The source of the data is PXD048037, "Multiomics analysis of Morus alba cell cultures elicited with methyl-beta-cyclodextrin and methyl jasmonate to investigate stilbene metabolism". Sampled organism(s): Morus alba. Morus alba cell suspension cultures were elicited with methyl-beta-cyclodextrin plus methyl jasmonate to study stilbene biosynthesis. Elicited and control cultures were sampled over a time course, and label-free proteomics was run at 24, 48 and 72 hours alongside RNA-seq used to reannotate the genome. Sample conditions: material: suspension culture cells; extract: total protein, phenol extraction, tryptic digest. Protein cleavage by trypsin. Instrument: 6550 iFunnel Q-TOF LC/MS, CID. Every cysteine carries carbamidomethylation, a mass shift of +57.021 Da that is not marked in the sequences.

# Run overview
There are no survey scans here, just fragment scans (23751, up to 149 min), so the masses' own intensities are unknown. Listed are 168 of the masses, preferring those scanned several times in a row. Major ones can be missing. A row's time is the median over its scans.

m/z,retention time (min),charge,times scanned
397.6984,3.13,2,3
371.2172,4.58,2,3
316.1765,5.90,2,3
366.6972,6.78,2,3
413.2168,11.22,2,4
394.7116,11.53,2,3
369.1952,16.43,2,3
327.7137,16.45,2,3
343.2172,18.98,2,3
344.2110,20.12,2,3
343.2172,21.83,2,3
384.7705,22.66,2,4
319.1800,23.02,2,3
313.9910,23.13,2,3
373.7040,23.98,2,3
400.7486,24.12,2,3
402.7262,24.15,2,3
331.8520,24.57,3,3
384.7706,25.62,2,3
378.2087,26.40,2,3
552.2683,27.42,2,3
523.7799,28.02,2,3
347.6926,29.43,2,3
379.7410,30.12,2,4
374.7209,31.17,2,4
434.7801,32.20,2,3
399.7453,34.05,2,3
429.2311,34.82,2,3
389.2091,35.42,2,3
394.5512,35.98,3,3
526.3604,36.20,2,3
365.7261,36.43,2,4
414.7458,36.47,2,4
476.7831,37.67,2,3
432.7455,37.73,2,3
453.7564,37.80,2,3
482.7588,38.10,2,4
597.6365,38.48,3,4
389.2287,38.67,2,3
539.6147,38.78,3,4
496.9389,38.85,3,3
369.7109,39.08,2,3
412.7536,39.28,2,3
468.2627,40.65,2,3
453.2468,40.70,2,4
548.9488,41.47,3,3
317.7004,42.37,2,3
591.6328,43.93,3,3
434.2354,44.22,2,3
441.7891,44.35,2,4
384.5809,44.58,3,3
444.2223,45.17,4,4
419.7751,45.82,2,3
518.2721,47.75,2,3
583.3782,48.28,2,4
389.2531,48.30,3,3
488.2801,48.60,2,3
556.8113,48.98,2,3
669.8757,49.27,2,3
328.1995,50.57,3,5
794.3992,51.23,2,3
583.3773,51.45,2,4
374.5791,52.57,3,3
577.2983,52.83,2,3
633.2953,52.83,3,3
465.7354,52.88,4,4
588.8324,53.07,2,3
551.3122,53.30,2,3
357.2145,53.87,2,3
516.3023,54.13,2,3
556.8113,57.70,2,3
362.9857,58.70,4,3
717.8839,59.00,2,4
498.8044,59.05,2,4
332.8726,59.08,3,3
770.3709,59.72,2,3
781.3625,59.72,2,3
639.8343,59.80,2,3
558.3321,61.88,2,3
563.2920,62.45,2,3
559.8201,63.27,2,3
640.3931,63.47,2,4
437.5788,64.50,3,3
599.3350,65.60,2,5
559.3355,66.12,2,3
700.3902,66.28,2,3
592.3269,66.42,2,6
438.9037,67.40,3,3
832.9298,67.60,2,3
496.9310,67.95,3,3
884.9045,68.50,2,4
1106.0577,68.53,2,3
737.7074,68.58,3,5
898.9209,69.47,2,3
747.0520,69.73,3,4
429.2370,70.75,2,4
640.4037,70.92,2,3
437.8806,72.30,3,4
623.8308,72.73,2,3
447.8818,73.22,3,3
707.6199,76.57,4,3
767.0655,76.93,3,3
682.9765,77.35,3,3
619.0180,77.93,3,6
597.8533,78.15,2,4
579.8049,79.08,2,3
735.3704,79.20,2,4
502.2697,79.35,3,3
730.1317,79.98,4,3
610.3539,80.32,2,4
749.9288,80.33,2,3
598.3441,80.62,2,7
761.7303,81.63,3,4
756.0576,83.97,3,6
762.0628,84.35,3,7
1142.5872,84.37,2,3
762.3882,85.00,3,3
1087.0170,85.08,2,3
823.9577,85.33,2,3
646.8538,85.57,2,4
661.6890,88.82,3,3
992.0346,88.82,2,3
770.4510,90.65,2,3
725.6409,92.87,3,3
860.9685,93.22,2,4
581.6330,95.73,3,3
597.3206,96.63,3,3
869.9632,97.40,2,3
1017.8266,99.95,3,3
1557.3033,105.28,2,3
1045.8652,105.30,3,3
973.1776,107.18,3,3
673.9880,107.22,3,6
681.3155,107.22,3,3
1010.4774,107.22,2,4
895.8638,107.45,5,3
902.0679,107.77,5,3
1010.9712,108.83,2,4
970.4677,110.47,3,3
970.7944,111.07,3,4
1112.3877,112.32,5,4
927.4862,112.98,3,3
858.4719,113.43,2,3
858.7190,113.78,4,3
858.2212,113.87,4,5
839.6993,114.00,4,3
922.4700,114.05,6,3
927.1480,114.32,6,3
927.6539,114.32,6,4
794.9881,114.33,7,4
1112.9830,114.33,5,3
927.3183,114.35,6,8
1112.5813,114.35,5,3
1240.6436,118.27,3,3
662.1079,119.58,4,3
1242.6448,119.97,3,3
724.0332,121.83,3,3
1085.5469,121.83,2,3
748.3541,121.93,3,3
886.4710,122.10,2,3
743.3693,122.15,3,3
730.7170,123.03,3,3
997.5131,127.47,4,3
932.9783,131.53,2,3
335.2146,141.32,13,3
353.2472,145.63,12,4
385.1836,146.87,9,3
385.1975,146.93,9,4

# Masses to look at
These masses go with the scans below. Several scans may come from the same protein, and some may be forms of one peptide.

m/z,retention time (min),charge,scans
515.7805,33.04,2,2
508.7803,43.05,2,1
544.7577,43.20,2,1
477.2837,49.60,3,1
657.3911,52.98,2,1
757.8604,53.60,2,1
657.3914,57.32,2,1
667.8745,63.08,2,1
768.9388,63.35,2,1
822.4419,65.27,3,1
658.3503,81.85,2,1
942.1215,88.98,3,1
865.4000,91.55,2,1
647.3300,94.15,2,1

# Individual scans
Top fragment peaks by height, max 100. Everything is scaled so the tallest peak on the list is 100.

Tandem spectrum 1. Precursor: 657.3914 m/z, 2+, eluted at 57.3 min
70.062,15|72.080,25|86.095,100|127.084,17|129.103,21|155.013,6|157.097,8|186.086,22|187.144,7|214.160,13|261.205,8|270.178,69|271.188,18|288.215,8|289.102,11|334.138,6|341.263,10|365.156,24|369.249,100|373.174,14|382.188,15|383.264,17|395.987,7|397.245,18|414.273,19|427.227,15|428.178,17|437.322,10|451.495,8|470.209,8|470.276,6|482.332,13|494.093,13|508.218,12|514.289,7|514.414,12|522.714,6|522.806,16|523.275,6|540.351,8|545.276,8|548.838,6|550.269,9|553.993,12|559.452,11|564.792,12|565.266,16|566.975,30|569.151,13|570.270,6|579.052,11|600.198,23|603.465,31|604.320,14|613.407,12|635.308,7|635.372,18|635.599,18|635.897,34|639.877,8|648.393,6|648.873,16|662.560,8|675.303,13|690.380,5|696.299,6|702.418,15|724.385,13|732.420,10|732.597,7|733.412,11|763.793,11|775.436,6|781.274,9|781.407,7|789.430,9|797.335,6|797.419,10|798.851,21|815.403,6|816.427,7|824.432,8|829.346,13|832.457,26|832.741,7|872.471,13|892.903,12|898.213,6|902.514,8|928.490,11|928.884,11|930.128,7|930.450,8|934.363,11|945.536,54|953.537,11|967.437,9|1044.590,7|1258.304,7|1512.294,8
Marked peaks:
| m/z | ion |
|---|---|
| 369.25 | b4 |
| 86.10 | Imm-L/I |
| 270.18 | b3 |
| 945.54 | y9 |
| 832.46 | y8 |
| 72.08 | Imm-V |
| 129.10 | a2 |
| 383.26 | internal-GLVI |
| 648.87 | precursor-NH3++ |
| 522.81 | y10++ |
| 604.32 | y6 |
| 482.33 | b5 |
| 953.54 | b10 |
| 157.10 | b2 |
| 1044.59 | y10 |
| 514.29 | y10-NH3++ |
| 648.39 | precursor-H2O++ |
| 775.44 | y7 |
Peptide matches:
* VGLVIGK(+43.01)GGETIK: 0.80
* something else: 0.20

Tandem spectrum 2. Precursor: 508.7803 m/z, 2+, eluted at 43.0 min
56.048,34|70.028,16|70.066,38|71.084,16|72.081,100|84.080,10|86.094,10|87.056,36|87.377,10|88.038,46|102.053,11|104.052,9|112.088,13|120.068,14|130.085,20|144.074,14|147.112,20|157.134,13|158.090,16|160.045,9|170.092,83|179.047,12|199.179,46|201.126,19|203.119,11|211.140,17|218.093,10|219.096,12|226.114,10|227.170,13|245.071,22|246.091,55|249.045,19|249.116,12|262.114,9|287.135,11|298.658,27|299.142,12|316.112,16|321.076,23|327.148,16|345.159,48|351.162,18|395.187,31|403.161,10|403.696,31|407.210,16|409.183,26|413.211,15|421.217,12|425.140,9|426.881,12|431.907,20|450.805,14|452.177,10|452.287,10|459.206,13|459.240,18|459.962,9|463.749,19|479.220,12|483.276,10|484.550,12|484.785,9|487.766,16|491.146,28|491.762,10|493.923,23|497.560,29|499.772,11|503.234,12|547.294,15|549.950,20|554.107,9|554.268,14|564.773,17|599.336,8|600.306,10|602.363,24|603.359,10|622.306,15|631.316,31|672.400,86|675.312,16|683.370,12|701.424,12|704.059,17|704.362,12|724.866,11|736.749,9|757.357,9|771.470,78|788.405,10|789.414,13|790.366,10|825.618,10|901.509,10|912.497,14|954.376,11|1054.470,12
Marked peaks:
| m/z | ion |
|---|---|
| 72.08 | Imm-V |
| 672.40 | y6 |
| 771.47 | y7 |
| 246.09 | b2 |
| 345.16 | b3 |
| 87.06 | a1 |
| 130.09 | y1-NH3 |
| 147.11 | y1 |
| 327.15 | b3-H2O |
| 413.21 | internal-NQGL |
| 459.21 | b4 |
| 499.77 | precursor-H2O++ |
| 86.09 | Imm-L/I |
| 84.08 | Imm-K-NH3 |
| 218.09 | a2 |
| 104.05 | Imm-M |
| 757.36 | b7 |
Peptide matches:
* NMVNQGLLK: 0.95

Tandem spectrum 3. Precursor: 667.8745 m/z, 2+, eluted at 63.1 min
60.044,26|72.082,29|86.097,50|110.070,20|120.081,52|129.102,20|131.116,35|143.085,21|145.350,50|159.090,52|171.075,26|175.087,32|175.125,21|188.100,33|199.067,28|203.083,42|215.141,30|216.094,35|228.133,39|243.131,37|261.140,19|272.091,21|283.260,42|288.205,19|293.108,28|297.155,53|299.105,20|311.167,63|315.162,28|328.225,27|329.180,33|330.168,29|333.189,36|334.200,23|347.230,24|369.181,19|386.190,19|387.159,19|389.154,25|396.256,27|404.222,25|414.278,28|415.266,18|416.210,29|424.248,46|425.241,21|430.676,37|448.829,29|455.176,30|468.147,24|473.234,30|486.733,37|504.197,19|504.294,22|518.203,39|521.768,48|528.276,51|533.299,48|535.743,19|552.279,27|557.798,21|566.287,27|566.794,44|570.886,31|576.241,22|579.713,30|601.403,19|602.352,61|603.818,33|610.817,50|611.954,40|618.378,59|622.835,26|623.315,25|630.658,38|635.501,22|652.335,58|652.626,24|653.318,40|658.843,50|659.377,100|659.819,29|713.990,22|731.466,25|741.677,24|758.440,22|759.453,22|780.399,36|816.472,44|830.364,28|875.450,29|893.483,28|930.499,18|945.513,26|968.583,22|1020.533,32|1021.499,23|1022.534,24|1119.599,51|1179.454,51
Marked peaks:
| m/z | ion |
|---|---|
| 311.17 | b3-H2O |
| 652.34 | y6 |
| 86.10 | Imm-L/I |
| 424.25 | b4-H2O |
| 228.13 | b2 |
| 780.40 | y7 |
| 329.18 | b3 |
| 893.48 | y8 |
| 60.04 | Imm-S |
| 425.24 | b4-NH3 |
| 288.21 | y2 |
Peptide matches:
* INTLLQGYSGIR: 0.90
Probable second peptide in the scan: NTVECITGIISK, 2+, precursor 667.85. Ions: y3 347.23, y6 618.38, y7 731.47, y9 1020.53, y10 1119.60

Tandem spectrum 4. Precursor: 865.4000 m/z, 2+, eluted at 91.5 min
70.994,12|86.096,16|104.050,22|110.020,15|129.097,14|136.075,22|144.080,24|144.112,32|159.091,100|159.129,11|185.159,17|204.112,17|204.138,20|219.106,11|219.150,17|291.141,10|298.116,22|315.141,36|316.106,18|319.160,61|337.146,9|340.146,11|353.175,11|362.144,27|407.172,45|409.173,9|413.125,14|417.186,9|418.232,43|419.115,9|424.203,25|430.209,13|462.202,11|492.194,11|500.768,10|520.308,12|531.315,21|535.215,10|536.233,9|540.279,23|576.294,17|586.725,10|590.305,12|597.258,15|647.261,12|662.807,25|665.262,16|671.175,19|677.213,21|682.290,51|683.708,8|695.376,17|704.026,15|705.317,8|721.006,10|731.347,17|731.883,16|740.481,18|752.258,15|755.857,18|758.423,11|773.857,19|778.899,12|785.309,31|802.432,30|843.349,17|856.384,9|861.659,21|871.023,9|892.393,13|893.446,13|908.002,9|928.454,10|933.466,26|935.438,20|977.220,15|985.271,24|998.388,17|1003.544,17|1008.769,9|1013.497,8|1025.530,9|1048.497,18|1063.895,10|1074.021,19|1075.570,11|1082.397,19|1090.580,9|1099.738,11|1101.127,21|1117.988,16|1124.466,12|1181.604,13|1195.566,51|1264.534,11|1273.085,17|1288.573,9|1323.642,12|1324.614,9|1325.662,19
Marked peaks:
| m/z | ion |
|---|---|
| 159.09 | Imm-W |
| 319.16 | y3 |
| 682.29 | b5 |
| 1195.57 | y11 |
| 407.17 | b3 |
| 418.23 | y4 |
| 802.43 | y8 |
| 933.47 | y9 |
| 136.08 | Imm-Y |
| 531.32 | y5 |
| 204.14 | y2 |
| 1082.40 | b9-H2O |
| 1048.50 | y10 |
| 665.26 | b5-NH3 |
| 86.10 | Imm-L/I |
| 1323.64 | y12 |
| 856.38 | precursor-H2O++ |
Peptide matches:
* GYWQFDMGDVLVDGK: 0.99

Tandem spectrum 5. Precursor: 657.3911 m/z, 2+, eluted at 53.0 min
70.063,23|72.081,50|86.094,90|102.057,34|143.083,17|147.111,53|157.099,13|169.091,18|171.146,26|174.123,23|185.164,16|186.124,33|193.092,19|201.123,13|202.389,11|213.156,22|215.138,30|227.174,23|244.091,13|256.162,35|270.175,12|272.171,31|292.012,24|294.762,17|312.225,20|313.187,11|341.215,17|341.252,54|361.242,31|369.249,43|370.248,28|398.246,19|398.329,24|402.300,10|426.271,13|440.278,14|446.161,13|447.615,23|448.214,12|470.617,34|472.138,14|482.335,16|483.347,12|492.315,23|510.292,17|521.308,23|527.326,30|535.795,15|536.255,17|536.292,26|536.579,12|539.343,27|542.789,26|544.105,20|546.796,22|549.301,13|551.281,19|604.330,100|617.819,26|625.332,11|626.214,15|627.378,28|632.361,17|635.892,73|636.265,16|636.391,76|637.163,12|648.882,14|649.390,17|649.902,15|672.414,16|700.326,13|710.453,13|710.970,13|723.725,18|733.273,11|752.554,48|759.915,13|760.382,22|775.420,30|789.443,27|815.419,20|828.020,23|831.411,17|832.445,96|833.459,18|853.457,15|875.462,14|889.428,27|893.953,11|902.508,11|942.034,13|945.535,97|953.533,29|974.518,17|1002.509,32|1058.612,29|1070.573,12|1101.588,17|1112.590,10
Marked peaks:
| m/z | ion |
|---|---|
| 604.33 | y6 |
| 945.54 | y9 |
| 832.45 | y8 |
| 86.09 | Imm-L/I |
| 341.25 | a4 |
| 147.11 | y1 |
| 72.08 | Imm-V |
| 369.25 | b4 |
| 256.16 | b3 |
| 361.24 | y3 |
| 775.42 | y7 |
| 1058.61 | y10 |
| 953.53 | b10 |
| 539.34 | b6 |
| 521.31 | y10-NH3++ |
| 815.42 | y8-NH3 |
| 482.34 | b5 |
| 648.88 | precursor-NH3++ |
| 157.10 | b2 |
| 244.09 | internal-GGE |
| 710.45 | b7 |
Peptide matches:
* VGVIIGK(+43.01)GGETIK: 0.90

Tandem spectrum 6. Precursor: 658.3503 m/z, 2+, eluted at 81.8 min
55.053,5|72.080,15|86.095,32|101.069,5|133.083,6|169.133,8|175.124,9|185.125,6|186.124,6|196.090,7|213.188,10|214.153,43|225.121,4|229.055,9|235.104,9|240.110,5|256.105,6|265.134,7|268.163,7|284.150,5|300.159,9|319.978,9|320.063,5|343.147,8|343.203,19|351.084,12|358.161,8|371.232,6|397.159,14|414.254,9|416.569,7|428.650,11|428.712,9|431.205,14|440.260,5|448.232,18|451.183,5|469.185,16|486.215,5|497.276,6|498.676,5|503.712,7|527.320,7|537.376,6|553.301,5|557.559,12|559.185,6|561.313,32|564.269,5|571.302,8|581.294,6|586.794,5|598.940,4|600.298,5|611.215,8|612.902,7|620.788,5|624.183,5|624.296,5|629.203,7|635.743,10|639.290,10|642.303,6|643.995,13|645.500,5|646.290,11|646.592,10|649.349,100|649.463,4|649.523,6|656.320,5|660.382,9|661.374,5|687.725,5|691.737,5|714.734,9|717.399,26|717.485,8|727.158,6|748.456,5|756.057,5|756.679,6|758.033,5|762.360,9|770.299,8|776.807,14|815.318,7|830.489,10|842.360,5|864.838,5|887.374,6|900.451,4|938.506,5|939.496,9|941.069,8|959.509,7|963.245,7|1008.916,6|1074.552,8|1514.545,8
Marked peaks:
| m/z | ion |
|---|---|
| 649.35 | precursor-H2O++ |
| 214.15 | a2 |
| 86.10 | Imm-L/I |
| 561.31 | y4 |
| 717.40 | y6 |
| 448.23 | y3 |
| 469.19 | b4-NH3 |
| 72.08 | Imm-V |
| 431.21 | y3-NH3 |
| 639.29 | b6-NH3 |
| 830.49 | y7 |
| 660.38 | y5 |
| 1074.55 | y9 |
| 358.16 | internal-LDE |
| 581.29 | b5-H2O |
| 486.22 | b4 |
| 656.32 | b6 |
| 225.12 | b2-NH3 |
Peptide matches:
* QLDELGVLSWR: 0.99

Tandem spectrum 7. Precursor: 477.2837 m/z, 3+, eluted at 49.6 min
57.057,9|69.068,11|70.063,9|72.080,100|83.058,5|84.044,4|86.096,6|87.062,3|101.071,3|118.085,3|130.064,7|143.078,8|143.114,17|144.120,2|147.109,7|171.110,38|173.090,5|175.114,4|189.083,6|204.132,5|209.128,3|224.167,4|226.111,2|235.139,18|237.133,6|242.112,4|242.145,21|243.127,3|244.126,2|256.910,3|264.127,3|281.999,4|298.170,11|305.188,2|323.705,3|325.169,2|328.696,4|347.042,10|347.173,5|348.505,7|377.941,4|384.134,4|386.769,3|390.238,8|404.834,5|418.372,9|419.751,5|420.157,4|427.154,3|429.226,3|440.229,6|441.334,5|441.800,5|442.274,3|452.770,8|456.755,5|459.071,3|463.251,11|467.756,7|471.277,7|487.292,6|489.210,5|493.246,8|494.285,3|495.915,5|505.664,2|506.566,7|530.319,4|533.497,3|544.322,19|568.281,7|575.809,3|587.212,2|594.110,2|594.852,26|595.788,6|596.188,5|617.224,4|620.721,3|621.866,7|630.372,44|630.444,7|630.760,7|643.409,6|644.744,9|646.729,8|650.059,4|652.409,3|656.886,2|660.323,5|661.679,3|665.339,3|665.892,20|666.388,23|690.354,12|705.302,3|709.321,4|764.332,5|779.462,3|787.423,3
Marked peaks:
| m/z | ion |
|---|---|
| 72.08 | Imm-V |
| 630.37 | y12++ |
| 171.11 | b2 |
| 594.85 | y11++ |
| 666.39 | y13++ M+1 |
| 242.15 | b3 |
| 665.89 | y13++ |
| 544.32 | y10++ |
| 143.11 | a2 |
| 471.28 | precursor-H2O+++ |
| 621.87 | y12-NH3++ |
| 86.10 | Imm-L/I |
| 643.41 | y5 |
| 84.04 | Imm-E-H2O |
| 530.32 | y4 |
| 175.11 | y1 |
| 787.42 | b9 |
| 656.89 | y13-H2O++ |
| 144.12 | a2 M+1 |
| 244.13 | internal-AAT |
Peptide matches:
* VAATASTGKLELLR: 0.90

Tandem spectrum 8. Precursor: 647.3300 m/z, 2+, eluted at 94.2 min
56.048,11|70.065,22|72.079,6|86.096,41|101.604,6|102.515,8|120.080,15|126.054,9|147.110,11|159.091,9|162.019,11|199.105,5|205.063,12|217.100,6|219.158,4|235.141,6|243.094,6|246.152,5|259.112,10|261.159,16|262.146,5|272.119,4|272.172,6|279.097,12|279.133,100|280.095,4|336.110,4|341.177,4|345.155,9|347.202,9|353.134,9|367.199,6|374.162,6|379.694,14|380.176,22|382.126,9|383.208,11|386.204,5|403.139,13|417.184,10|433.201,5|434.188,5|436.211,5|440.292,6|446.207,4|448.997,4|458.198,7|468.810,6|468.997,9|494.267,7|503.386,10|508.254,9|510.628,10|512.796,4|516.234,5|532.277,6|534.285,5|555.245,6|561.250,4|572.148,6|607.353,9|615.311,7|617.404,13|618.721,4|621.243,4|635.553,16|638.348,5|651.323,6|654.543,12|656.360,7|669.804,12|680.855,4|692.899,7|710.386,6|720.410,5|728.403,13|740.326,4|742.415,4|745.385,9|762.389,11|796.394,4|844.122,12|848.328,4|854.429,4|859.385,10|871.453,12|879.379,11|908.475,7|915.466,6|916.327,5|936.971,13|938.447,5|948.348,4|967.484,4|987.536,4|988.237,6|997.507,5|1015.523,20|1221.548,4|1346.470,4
Marked peaks:
| m/z | ion |
|---|---|
| 279.13 | y2 |
| 86.10 | Imm-L/I |
| 380.18 | y3 |
| 70.07 | Imm-P |
| 1015.52 | b9 |
| 261.16 | b2 |
| 120.08 | Imm-F |
| 728.40 | b7 |
| 762.39 | y6 |
| 383.21 | internal-PVW |
| 159.09 | Imm-W |
| 532.28 | b5 |
| 72.08 | Imm-V |
| 710.39 | b7-H2O |
| 997.51 | b9-H2O |
Peptide matches:
* LFVGDPVWTPY: 0.98

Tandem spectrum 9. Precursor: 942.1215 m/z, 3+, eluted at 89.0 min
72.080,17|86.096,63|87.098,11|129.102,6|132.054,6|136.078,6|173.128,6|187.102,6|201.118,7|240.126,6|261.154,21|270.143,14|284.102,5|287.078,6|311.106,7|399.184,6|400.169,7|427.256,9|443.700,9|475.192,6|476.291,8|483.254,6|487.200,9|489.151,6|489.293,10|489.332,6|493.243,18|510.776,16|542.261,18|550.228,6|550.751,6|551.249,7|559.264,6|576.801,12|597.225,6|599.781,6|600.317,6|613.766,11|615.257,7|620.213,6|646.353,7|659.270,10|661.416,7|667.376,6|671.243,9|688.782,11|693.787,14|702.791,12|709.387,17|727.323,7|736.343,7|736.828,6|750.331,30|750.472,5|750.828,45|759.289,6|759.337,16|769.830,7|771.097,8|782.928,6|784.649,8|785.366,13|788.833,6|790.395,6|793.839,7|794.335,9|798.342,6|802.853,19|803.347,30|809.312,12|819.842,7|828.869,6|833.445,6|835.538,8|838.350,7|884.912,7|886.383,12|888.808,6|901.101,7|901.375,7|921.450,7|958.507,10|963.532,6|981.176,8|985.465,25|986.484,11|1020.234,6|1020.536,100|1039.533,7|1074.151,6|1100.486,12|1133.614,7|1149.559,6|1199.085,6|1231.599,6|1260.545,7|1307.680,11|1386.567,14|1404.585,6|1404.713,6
Marked peaks:
| m/z | ion |
|---|---|
| 1020.54 | y10 |
| 86.10 | Imm-L/I |
| 985.47 | b10 |
| 261.15 | y3 |
| 542.26 | b5 |
| 72.08 | Imm-V |
| 709.39 | y7 |
| 510.78 | y10++ |
| 1386.57 | b14-H2O |
| 886.38 | b9 |
| 1100.49 | b11 |
| 1307.68 | y13 |
| 87.10 | Imm-L/I M+1 |
| 1260.55 | b12 |
| 1133.61 | y11 |
| 129.10 | y1-H2O |
| 1404.59 | b14 |
| 399.18 | internal-PDVS |
| 782.93 | y16++ |
Peptide matches:
* LPSPM(+15.99)GESAVDCGSLSSLPDVSFTIGGK: 0.85
* something else: 0.15

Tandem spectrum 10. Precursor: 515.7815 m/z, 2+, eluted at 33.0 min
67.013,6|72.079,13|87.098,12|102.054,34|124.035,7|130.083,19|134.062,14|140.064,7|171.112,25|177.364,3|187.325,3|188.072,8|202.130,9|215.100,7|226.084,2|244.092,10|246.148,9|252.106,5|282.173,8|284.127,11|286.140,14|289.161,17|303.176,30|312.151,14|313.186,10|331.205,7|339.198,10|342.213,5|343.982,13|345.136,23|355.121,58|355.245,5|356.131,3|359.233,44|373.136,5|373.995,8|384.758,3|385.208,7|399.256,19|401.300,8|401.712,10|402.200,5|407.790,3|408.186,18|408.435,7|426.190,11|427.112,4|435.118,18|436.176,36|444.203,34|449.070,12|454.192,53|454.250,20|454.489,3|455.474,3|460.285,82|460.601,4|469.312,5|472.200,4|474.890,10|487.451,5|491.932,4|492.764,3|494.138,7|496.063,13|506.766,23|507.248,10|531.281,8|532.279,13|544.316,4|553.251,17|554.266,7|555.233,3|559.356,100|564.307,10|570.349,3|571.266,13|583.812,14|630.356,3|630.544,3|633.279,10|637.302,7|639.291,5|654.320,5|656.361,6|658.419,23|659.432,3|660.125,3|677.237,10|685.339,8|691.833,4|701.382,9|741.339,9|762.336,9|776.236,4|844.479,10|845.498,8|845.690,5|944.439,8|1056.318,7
Marked peaks:
| m/z | ion |
|---|---|
| 559.36 | y5 |
| 460.29 | y4 |
| 355.12 | b4-H2O |
| 454.19 | b5-H2O |
| 359.23 | y3 |
| 444.20 | a5 |
| 102.05 | a1 |
| 345.14 | a4 |
| 506.77 | precursor-H2O++ |
| 658.42 | y6 |
| 553.25 | b6-H2O |
| 286.14 | internal-GEV |
| 571.27 | b6 |
| 72.08 | Imm-V |
| 844.48 | y8 |
| 244.09 | b3 |
| 385.21 | internal-GEVV |
| 373.14 | b4 |
| 654.32 | b7-H2O |
| 342.21 | y3-NH3 |
| 472.20 | b5 |
| 226.08 | b3-H2O |
Peptide matches:
* EGGEVVTIAR: 0.99

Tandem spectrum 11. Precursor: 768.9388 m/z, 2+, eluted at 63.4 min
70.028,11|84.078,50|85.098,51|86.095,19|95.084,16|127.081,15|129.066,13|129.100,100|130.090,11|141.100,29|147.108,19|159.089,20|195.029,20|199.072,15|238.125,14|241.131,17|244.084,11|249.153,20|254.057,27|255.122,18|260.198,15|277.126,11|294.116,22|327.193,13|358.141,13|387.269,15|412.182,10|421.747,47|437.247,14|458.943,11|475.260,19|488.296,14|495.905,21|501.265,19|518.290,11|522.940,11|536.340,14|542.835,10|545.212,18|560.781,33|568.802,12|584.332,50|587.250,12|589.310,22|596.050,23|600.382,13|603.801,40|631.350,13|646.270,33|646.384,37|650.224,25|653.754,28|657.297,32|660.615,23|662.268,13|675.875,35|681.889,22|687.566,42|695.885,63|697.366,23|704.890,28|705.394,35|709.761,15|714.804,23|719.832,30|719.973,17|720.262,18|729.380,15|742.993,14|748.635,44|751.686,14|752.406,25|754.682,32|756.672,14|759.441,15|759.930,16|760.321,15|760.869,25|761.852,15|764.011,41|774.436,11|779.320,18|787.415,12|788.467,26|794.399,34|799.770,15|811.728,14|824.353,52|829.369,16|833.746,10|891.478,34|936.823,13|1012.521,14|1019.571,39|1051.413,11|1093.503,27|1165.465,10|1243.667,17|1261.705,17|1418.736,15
Marked peaks:
| m/z | ion |
|---|---|
| 129.10 | y1-H2O |
| 695.89 | b11++ |
| 1019.57 | y8 |
| 646.38 | b5 |
| 705.39 | y11++ M+1 |
| 891.48 | y7 |
| 704.89 | y11++ |
| 86.10 | Imm-L/I |
| 501.27 | b8++ |
| 1261.71 | y10 |
| 1243.67 | y10-H2O |
| 759.93 | precursor-H2O++ |
| 260.20 | y2 |
| 536.34 | y4 |
| 437.25 | y7-H2O++ |
| 631.35 | y10++ |
| 518.29 | b4 |
Peptide matches:
* KFELKPEEYILK: 0.90

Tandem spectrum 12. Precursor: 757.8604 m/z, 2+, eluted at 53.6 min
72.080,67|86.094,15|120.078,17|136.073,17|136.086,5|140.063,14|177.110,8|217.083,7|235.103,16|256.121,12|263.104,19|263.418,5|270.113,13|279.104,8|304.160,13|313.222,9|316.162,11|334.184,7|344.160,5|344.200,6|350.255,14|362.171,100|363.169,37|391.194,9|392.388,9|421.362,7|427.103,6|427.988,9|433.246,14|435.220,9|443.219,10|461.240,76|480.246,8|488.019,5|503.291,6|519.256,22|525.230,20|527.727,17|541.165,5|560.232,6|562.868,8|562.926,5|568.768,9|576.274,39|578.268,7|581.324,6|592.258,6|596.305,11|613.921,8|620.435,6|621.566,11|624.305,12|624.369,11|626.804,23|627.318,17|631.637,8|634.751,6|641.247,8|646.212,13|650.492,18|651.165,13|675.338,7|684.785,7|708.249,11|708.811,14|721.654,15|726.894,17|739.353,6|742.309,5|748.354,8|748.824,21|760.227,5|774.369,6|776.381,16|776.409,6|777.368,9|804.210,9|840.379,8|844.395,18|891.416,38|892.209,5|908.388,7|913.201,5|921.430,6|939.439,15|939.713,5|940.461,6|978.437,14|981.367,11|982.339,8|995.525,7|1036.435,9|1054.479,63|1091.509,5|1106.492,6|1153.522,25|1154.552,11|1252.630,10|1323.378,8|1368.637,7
Marked peaks:
| m/z | ion |
|---|---|
| 362.17 | b3 |
| 461.24 | b4 |
| 72.08 | Imm-V |
| 1054.48 | y9 |
| 576.27 | y5 |
| 891.42 | y8 |
| 626.80 | y11++ |
| 519.26 | y4 |
| 263.10 | b2 |
| 136.07 | Imm-Y |
| 776.38 | y7 |
| 939.44 | b8 |
| 433.25 | a4 |
| 304.16 | y2 |
| 624.31 | b5 |
| 596.31 | a5 |
| 1252.63 | y11 |
| 568.77 | y10-NH3++ |
| 391.19 | y3 |
| 840.38 | b7 |
| 675.34 | y6 |
| 217.08 | internal-DT |
| 921.43 | b8-H2O |
| 344.16 | b3-H2O |
Peptide matches:
* FDVVYDTVGQSER: 0.99

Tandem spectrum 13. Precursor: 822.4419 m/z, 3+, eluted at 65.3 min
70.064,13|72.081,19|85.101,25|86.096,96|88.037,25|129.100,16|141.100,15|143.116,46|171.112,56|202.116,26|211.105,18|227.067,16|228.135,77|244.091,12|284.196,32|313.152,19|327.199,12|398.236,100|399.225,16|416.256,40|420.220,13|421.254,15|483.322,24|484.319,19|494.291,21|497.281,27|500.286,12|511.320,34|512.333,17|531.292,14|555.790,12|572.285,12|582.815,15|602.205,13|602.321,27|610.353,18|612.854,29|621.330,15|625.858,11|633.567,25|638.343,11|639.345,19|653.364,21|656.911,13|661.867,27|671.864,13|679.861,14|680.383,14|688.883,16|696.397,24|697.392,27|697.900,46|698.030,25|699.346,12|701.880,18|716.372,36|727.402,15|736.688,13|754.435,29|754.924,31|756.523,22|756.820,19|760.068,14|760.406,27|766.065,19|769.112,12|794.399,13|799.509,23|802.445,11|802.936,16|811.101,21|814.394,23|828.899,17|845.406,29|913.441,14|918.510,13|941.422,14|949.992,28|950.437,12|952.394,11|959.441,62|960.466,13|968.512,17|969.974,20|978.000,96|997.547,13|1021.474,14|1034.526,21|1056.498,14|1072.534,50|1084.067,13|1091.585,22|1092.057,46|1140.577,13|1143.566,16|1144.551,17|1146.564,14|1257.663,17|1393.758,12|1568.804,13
Marked peaks: nothing assigned
Peptide matches: not identified

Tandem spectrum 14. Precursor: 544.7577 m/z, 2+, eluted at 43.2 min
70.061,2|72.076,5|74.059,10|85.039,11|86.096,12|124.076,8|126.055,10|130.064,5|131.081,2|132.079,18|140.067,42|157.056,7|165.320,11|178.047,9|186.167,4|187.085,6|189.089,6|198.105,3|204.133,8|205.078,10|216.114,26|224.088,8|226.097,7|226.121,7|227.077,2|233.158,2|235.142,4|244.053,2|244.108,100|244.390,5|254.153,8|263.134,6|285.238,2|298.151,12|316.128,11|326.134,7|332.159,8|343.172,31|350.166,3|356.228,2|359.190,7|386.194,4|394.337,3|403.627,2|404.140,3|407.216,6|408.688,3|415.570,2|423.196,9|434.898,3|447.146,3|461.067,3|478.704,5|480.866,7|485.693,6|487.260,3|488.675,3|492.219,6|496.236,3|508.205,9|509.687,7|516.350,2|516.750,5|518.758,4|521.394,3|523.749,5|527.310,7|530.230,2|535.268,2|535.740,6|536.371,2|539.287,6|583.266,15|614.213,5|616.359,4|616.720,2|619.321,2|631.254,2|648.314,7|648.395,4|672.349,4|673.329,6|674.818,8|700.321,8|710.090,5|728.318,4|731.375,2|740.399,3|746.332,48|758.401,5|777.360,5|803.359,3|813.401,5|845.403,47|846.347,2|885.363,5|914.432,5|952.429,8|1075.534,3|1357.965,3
Marked peaks:
| m/z | ion |
|---|---|
| 244.11 | b2 |
| 746.33 | y6 |
| 845.40 | y7 |
| 343.17 | b3 |
| 216.11 | a2 |
| 583.27 | y5 |
| 423.20 | y7++ |
| 204.13 | y2 |
| 226.10 | b2-H2O |
| 535.74 | precursor-H2O++ |
| 885.36 | b7 |
| 728.32 | y6-H2O |
| 350.17 | y3-NH3 |
| 496.24 | y4 |
Peptide matches:
* GWVYSEYGK: 0.99

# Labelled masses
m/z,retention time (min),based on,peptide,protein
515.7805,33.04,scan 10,EGGEVVTIAR,Quinone oxidoreductase-like protein (W9SPT9)
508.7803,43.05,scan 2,NMVNQGLLK,Aspartic proteinase (W9RRG4)
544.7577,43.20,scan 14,GWVYSEYGK,Quinone oxidoreductase-like protein (W9SPT9)
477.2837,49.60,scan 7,VAATASTGKLELLR,Quinone oxidoreductase-like protein (W9SPT9)
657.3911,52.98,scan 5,VGVIIGK(+43.01)GGETIK,Far upstream element-binding protein 2 (W9R3G4)
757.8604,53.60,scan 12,FDVVYDTVGQSER,Quinone oxidoreductase-like protein (W9SPT9)
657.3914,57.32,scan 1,VGLVIGK(+43.01)GGETIK (uncertain),"Far upstream element-binding protein 2 (W9R3G4), if the peptide is right"
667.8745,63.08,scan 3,INTLLQGYSGIR,PAL
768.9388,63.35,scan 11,KFELKPEEYILK,Aspartic proteinase (W9RRG4)
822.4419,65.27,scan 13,not assigned,-
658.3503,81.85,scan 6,QLDELGVLSWR,Acireductone dioxygenase (W9SLZ2)
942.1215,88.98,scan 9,LPSPM(+15.99)GESAVDCGSLSSLPDVSFTIGGK,Aspartic proteinase (W9RRG4)
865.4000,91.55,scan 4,GYWQFDMGDVLVDGK,Aspartic proteinase (W9RRG4)
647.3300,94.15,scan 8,LFVGDPVWTPY,Acireductone dioxygenase (W9SLZ2)

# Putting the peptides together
- Scans 2, 4, 9 and 11: 4 peptides of Aspartic proteinase (L484_008067, W9RRG4, Morus notabilis). These scans cover residues 216-224, 267-281 and 422-461 of its 514 residues.
- Scans 6 and 8: 2 peptides of Acireductone dioxygenase (L484_013321, W9SLZ2, Morus notabilis). These scans cover residues 395-405 and 513-523 of its 553 residues.
- Scans 7, 10, 12 and 14: 4 peptides of Quinone oxidoreductase-like protein (L484_020498, W9SPT9, Morus notabilis). These scans cover residues 10-18, 186-199, 221-233 and 240-249 of its 318 residues.